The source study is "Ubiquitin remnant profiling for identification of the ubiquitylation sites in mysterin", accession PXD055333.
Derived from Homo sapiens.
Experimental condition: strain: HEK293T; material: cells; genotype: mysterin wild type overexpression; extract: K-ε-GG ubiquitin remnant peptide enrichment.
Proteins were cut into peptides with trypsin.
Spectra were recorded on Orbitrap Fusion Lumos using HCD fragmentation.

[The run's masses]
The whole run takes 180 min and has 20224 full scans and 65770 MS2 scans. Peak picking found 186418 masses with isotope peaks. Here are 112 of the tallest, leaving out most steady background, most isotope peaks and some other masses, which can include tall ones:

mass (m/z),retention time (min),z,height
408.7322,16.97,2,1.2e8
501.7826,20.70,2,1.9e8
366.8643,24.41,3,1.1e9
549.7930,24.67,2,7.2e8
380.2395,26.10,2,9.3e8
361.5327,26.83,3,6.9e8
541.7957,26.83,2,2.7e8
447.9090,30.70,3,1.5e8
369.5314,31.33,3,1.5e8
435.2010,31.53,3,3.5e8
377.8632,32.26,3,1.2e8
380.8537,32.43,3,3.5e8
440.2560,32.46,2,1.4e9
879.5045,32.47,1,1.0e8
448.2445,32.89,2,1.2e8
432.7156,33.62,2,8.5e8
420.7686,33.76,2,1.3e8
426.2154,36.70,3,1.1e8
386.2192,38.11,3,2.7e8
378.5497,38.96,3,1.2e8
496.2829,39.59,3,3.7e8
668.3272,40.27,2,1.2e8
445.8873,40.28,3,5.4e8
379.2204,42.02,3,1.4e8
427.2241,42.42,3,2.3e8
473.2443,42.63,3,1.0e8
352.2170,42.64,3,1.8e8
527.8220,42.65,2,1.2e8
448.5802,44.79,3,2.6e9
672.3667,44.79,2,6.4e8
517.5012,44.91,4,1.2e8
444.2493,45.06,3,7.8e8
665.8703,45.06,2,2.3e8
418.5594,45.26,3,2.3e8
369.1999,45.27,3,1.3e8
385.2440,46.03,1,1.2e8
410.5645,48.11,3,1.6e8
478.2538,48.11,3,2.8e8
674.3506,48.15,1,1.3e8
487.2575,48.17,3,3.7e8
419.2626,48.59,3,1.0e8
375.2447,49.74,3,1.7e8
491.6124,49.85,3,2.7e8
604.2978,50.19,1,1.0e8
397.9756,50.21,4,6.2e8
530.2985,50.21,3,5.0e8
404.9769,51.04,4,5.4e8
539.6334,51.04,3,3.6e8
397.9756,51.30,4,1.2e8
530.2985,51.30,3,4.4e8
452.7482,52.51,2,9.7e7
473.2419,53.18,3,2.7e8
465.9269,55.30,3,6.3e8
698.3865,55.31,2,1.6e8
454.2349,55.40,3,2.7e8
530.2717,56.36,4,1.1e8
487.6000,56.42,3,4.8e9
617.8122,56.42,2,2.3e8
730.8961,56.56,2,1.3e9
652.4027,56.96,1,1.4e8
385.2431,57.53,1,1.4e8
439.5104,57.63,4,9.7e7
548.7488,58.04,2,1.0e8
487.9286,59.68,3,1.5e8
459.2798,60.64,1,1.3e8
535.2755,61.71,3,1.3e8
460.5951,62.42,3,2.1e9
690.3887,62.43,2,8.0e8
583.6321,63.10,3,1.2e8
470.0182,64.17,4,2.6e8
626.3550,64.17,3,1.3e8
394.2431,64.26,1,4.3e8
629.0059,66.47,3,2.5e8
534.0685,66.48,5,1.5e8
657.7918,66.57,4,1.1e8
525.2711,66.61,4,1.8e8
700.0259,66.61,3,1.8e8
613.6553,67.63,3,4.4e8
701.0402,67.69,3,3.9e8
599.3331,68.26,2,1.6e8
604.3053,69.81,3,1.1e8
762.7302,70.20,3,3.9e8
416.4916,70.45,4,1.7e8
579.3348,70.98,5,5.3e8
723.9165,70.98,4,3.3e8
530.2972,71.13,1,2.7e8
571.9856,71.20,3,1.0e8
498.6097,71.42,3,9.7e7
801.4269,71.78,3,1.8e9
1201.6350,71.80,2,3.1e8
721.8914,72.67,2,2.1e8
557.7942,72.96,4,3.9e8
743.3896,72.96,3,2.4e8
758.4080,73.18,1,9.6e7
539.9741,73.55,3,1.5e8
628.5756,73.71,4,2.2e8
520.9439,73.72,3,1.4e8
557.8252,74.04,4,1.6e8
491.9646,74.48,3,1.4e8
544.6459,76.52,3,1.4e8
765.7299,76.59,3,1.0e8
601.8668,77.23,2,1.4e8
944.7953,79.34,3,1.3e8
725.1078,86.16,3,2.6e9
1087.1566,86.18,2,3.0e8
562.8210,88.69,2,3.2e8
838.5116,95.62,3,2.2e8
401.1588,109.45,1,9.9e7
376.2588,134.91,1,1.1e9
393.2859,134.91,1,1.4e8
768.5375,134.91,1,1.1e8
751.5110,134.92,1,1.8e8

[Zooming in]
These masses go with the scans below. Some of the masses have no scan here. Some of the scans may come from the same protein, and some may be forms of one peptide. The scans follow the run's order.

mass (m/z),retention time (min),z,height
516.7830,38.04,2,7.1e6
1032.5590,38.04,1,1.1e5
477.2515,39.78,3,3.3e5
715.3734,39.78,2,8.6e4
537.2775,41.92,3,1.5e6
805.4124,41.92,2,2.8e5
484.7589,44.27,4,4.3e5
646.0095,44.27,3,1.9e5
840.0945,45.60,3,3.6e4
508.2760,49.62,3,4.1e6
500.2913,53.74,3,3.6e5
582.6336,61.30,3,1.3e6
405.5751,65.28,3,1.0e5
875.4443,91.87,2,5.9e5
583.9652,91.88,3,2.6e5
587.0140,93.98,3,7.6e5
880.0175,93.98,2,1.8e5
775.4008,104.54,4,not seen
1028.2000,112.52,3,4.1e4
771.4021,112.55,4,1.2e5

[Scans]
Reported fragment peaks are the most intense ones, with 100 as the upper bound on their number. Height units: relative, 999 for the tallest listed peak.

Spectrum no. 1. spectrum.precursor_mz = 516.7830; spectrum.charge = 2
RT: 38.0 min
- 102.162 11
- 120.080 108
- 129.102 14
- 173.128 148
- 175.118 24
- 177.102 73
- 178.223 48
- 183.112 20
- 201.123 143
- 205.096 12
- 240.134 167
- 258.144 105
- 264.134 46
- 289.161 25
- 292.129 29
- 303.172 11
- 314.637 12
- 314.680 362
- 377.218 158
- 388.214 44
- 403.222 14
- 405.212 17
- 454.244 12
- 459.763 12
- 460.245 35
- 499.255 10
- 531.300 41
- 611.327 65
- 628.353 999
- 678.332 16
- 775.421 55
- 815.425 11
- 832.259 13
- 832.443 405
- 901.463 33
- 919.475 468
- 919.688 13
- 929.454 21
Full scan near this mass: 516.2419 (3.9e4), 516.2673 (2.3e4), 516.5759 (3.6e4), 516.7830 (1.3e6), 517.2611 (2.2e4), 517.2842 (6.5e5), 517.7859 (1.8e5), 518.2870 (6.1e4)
Sequence: ISGFPK(+114.04)NR (85%) or LSGFPK(+114.04)NR (10%)
Interpreted peaks, taking the likeliest candidate:
- 120.080: immonium F
- 173.128: a2
- 175.118: y1
- 177.102: internal GF-28
- 183.112: b2-18
- 201.123: b2
- 205.096: internal GF
- 240.134: b3-18
- 258.144: b3
- 289.161: y2
- 292.129: internal SGF
- 314.680: y4^2
- 377.218: a4
- 388.214: y5^2
- 405.212: b4
- 454.244: internal PK(+114.04)N
- 460.245: y7^2
- 531.300: y3
- 611.327: y4-17
- 628.353: y4
- 775.421: y5
- 832.443: y6
- 901.463: y7-18
- 919.475: y7

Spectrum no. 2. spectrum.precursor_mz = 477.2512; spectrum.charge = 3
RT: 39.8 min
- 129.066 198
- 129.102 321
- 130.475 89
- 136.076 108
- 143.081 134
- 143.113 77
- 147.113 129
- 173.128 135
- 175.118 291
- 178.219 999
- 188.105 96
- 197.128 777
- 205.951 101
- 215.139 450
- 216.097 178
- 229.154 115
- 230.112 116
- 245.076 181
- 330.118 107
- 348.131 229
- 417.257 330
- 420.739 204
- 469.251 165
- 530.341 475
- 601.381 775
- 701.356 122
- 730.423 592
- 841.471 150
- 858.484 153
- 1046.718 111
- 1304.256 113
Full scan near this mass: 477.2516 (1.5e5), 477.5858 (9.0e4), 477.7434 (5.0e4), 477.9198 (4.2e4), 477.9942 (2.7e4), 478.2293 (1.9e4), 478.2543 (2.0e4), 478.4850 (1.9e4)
Sequence: EINTNQEALK(+114.04)R (99%)
Interpreted peaks:
- 175.118: y1
- 188.105: internal NT-28
- 215.139: a2
- 216.097: internal NT
- 417.257: y2
- 420.739: y6-18^2
- 530.341: y3
- 601.381: y4
- 730.423: y5
- 858.484: y6

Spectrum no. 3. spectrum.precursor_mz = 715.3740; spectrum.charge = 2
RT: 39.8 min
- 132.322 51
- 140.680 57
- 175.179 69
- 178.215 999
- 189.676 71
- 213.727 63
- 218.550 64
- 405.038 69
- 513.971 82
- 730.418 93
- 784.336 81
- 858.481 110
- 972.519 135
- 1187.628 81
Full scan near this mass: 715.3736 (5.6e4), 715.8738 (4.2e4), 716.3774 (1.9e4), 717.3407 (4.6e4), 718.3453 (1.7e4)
Sequence: EINTNQEALK(+114.04)R (90%)
Interpreted peaks:
- 730.418: y5
- 858.481: y6
- 972.519: y7
- 1187.628: y9

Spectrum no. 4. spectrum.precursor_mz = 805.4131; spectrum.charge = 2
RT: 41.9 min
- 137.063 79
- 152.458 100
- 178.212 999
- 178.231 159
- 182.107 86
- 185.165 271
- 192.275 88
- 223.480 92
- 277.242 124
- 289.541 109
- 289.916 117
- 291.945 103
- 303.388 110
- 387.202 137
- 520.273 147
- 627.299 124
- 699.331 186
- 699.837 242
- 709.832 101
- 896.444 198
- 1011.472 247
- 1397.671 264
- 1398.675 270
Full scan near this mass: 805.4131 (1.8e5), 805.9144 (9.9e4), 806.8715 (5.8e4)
Sequence: IVSGK(+114.04)DYNVTANSK (90%)
Interpreted peaks:
- 185.165: a2
- 520.273: y5
- 627.299: y10^2
- 699.331: y12^2
- 699.837: y12^2 13C
- 896.444: y8
- 1011.472: y9
- 1397.671: y12
- 1398.675: y12 13C

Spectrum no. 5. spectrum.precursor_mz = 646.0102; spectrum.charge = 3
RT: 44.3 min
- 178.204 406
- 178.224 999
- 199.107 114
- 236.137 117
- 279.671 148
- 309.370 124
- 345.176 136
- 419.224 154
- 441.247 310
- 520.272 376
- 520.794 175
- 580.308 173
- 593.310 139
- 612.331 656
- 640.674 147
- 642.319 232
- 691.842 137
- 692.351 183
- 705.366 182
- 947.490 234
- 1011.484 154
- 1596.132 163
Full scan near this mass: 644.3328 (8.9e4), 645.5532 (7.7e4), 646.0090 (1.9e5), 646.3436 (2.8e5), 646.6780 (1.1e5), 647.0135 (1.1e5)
Sequence: TPK(+114.04)IVSGKDYNVTANSK (99%)
Interpreted peaks:
- 199.107: b2
- 419.224: y4
- 441.247: b3
- 520.272: y5
- 520.794: b9^2
- 593.310: b10-18^2
- 612.331: y16^3
- 642.319: y12^2
- 691.842: y13^2
- 1011.484: y9

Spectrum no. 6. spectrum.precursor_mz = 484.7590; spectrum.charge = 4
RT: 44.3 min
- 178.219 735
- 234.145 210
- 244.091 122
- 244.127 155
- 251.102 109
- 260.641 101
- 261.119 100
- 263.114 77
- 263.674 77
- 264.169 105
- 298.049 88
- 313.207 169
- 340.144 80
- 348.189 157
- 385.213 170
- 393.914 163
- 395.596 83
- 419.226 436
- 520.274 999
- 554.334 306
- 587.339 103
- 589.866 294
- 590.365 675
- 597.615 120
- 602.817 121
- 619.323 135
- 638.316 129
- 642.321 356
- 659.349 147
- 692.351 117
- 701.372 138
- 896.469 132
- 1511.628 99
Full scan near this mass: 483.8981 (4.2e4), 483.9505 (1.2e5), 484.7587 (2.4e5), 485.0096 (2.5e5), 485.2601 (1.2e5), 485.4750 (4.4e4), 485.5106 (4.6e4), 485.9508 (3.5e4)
Same neutral mass as scan 5, in a different charge state and at about the same time. Shared peaks include that scan's y4, y5 and y12^2.
Sequence: TPK(+114.04)IVSGKDYNVTANSK (90%)
Interpreted peaks:
- 234.145: y2
- 260.641: y5^2
- 348.189: y3
- 419.226: y4
- 520.274: y5
- 554.334: b4
- 642.321: y12^2
- 659.349: b11^2

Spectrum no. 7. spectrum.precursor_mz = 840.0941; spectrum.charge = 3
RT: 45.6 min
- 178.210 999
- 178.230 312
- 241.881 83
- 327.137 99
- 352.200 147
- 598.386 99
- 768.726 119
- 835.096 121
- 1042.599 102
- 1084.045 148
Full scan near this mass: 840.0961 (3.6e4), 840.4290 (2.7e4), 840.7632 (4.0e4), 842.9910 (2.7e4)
Sequence: TLHPDLGTDKDKEQWK(+114.04)EVHK (20%) or TLHPDLGTDKDK(+114.04)EQWKEVHK (20%) or TLHPDLGTDK(+114.04)DKEQWKEVHK (20%) or anything else (40%)
Interpreted peaks, taking the likeliest candidate:
- 352.200: b3
- 1084.045: y17^2

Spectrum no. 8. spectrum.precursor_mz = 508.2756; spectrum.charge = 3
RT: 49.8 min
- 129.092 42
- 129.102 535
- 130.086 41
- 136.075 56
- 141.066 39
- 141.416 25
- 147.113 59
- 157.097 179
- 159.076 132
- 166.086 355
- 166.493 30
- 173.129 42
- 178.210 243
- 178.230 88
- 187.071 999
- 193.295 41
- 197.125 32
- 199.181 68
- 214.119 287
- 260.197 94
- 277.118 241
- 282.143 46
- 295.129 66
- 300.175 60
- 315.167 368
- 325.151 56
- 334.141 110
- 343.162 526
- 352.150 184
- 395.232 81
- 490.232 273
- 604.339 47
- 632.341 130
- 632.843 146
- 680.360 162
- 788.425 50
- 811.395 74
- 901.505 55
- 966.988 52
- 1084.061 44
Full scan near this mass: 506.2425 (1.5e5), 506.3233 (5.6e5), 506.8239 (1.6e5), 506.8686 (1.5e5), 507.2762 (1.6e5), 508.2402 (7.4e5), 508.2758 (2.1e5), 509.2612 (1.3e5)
Sequence: MKPK(+114.04)LMYQELK (90%)
Interpreted peaks:
- 129.102: y1-18
- 130.086: y1-17
- 136.075: immonium Y
- 147.113: y1
- 260.197: y2
- 300.175: b4^2
- 632.341: y9^2
- 632.843: y9^2 13C
- 680.360: y5
- 811.395: y6

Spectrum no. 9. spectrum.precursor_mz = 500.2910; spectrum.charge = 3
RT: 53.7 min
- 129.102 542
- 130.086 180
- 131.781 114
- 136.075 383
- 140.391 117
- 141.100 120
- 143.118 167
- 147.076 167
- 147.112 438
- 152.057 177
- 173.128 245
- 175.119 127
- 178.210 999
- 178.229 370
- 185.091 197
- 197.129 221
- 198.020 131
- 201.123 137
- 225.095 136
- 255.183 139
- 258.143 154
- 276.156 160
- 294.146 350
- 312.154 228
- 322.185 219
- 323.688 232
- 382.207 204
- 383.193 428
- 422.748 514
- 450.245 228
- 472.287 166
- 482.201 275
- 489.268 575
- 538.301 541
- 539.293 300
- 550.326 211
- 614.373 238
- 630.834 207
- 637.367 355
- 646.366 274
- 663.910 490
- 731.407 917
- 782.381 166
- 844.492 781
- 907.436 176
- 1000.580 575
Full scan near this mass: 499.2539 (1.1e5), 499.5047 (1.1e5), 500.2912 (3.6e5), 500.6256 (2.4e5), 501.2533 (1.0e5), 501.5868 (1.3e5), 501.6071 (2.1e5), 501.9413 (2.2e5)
Sequence: QTVAVGVIK(+114.04)NVEK (99%)
Interpreted peaks:
- 129.102: y1-18
- 130.086: y1-17
- 147.112: y1
- 173.128: internal TV-28
- 201.123: internal TV
- 258.143: y2-18
- 276.156: y2
- 312.154: b3-17
- 382.207: b4-18
- 383.193: b4-17
- 422.748: y6^2
- 472.287: y7^2
- 489.268: y4
- 538.301: b6-18
- 550.326: y9^2
- 637.367: b7-18
- 731.407: y5
- 844.492: y6
- 1000.580: y8

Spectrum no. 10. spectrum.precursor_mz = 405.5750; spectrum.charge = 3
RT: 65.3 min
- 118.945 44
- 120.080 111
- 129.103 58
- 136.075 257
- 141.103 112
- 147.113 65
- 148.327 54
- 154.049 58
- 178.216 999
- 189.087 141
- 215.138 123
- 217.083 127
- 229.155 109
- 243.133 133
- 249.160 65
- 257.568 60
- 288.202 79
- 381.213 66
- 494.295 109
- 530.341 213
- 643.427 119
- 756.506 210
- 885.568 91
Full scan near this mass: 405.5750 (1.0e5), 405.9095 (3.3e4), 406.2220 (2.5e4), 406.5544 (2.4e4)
Sequence: SELELLK(+114.04)LR (99%)
Interpreted peaks:
- 189.087: a2
- 217.083: b2
- 288.202: y2
- 530.341: y3
- 643.427: y4
- 756.506: y5
- 885.568: y6

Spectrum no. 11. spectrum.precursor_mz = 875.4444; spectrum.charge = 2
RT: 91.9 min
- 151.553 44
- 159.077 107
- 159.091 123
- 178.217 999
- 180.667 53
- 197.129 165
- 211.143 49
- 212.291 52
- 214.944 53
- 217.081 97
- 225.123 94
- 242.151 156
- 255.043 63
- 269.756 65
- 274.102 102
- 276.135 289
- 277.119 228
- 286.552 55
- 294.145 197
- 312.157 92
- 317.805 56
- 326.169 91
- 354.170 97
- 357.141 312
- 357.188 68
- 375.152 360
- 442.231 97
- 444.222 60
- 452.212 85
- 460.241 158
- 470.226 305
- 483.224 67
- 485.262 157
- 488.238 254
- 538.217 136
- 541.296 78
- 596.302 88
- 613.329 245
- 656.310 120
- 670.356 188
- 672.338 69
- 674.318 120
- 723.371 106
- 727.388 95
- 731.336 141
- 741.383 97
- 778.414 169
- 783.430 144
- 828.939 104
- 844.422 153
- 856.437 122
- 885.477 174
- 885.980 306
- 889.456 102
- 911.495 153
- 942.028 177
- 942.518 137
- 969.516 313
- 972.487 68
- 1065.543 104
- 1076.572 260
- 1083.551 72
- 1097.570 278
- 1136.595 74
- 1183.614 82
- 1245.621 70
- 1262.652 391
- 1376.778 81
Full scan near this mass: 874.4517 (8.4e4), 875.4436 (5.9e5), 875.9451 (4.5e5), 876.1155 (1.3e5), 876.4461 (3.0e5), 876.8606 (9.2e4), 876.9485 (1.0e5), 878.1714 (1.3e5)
Sequence: SADTLWGIQK(+114.04)ELQF (99%)
Interpreted peaks:
- 159.077: b2
- 159.091: immonium W
- 274.102: b3
- 276.135: y2-18
- 277.119: y2-17
- 294.145: y2
- 357.141: b4-18
- 375.152: b4
- 460.241: a5
- 470.226: b5-18
- 488.238: b5
- 613.329: internal IQK(+114.04)E
- 656.310: b6-18
- 672.338: b11^2
- 674.318: b6
- 731.336: b7
- 778.414: y5
- 844.422: b8
- 889.456: y6-17
- 972.487: b9
- 1076.572: y8
- 1245.621: y9-17
- 1262.652: y9

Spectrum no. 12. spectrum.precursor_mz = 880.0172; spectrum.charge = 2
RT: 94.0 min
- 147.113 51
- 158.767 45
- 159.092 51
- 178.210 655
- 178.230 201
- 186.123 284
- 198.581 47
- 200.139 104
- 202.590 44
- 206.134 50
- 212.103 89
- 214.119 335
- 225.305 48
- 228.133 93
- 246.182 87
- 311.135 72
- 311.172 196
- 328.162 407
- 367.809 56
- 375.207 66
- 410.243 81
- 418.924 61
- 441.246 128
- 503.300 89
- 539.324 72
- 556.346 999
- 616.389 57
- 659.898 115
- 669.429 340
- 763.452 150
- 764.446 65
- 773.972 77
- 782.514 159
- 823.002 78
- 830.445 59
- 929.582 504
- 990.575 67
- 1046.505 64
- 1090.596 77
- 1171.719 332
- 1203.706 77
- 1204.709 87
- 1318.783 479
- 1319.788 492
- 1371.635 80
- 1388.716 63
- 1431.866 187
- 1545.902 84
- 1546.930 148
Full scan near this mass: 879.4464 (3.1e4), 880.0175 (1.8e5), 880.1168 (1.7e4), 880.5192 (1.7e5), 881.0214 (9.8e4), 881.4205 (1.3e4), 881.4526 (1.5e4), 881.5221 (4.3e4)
Sequence: NVNIFK(+114.04)FIIPNVVK (99%)
Interpreted peaks:
- 147.113: y1
- 186.123: a2
- 200.139: internal NI-28
- 212.103: internal PN
- 214.119: b2
- 228.133: internal NI
- 246.182: y2
- 311.135: b3-17
- 311.172: internal PNV
- 328.162: b3
- 410.243: internal PNVV
- 441.246: b4
- 503.300: internal IFK(+114.04)
- 539.324: y5-17
- 556.346: y5
- 659.898: y10^2
- 669.429: y6
- 782.514: y7
- 823.002: y13^2
- 830.445: b6
- 929.582: y8
- 1090.596: b8
- 1171.719: y9
- 1318.783: y10
- 1319.788: y10 13C
- 1431.866: y11
- 1545.902: y12

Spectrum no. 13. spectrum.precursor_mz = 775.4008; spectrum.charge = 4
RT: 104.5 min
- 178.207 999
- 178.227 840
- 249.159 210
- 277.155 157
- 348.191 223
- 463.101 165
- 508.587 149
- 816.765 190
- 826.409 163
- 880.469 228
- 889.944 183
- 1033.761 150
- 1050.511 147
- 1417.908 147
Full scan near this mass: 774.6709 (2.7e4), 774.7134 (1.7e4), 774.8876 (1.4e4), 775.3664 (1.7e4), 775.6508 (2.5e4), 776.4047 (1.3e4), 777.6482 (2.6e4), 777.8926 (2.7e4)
Sequence: IYALPDDLVEVK(+114.04)PKMVM(+15.99)TVFAC(+57.02)LMGK (20%) or IYALPDDLVEVKPK(+114.04)M(+15.99)VMTVFAC(+57.02)LMGK (20%) or IYALPDDLVEVK(+114.04)PKM(+15.99)VMTVFAC(+57.02)LMGK (15%) or anything else (45%)
Interpreted peaks, taking the likeliest candidate:
- 249.159: a2
- 277.155: b2
- 348.191: b3
- 826.409: y7

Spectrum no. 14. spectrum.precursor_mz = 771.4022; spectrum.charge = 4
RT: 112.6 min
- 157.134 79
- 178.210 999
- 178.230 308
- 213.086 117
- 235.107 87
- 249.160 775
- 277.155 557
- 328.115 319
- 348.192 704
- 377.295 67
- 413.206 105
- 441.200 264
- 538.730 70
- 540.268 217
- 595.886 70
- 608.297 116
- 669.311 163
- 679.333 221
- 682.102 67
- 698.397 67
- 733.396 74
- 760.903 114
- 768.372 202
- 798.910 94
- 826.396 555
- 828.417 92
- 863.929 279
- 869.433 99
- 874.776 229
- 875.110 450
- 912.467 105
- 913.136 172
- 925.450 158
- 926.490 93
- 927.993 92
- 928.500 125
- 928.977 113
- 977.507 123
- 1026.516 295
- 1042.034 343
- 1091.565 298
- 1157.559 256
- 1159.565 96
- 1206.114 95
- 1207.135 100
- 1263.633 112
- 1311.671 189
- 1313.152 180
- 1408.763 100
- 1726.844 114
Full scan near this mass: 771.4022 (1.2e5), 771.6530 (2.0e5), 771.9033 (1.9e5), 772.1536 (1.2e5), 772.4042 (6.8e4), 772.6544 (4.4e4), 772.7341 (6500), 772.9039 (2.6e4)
Sequence: IYALPDDLVEVKPK(+114.04)MVMTVFAC(+57.02)LMGK (95%)
Interpreted peaks:
- 213.086: internal PD
- 235.107: internal YA
- 249.160: a2
- 277.155: b2
- 328.115: internal PDD
- 348.192: b3
- 441.200: internal LPDD
- 540.268: internal PDDLV
- 608.297: y5
- 669.311: internal PDDLVE
- 679.333: y6
- 826.396: y7
- 863.929: y14^2
- 874.776: y22^3
- 875.110: y22^3 13C
- 912.467: y23^3
- 925.450: y8
- 927.993: y15^2
- 928.500: y15^2 13C
- 977.507: y16^2
- 1026.516: y9
- 1042.034: y17^2
- 1091.565: y18^2
- 1157.559: y10
- 1311.671: y22^2
- 1726.844: y14

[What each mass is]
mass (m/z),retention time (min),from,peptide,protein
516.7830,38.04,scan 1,ISGFPK(+114.04)NR,LDHA (or a close relative)
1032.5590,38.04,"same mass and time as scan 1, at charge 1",ISGFPK(+114.04)NR,LDHA (or a close relative)
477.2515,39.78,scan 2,EINTNQEALK(+114.04)R,ATP6V0A1
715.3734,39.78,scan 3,EINTNQEALK(+114.04)R,ATP6V0A1
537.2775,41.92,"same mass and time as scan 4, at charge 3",IVSGK(+114.04)DYNVTANSK,LDHA
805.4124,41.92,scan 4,IVSGK(+114.04)DYNVTANSK,LDHA
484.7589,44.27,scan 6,TPK(+114.04)IVSGKDYNVTANSK,LDHA
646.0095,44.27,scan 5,TPK(+114.04)IVSGKDYNVTANSK,LDHA
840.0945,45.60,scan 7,TLHPDLGTDKDKEQWK(+114.04)EVHK (only a guess),"LDHA, if the peptide is right"
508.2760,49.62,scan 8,MKPK(+114.04)LMYQELK,PLD3
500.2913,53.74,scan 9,QTVAVGVIK(+114.04)NVEK,EEF1A2
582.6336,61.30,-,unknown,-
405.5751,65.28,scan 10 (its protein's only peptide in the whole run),SELELLK(+114.04)LR,PM20D2 (rests on one peptide)
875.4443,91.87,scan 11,SADTLWGIQK(+114.04)ELQF,LDHA
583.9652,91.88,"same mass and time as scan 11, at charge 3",SADTLWGIQK(+114.04)ELQF,LDHA
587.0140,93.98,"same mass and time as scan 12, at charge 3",NVNIFK(+114.04)FIIPNVVK,LDHA
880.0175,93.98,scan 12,NVNIFK(+114.04)FIIPNVVK,LDHA
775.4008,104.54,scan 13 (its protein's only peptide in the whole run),IYALPDDLVEVK(+114.04)PKMVM(+15.99)TVFAC(+57.02)LMGK (only a guess),"PLS1, if the peptide is right (rests on one peptide)"
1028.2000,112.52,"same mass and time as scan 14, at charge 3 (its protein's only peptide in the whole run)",IYALPDDLVEVKPK(+114.04)MVMTVFAC(+57.02)LMGK,PLS1 (rests on one peptide)
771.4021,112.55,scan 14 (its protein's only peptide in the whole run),IYALPDDLVEVKPK(+114.04)MVMTVFAC(+57.02)LMGK,PLS1 (rests on one peptide)

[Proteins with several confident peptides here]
- Scans 1, 4, 5, 6, 11 and 12: 5 peptides of L-lactate dehydrogenase A chain (LDHA, P00338). These scans cover residues 74-90, 113-126, 150-157 and 319-332 of its 332 residues. 1 of the peptides could also come from a close relative. Scan 7 may belong here too.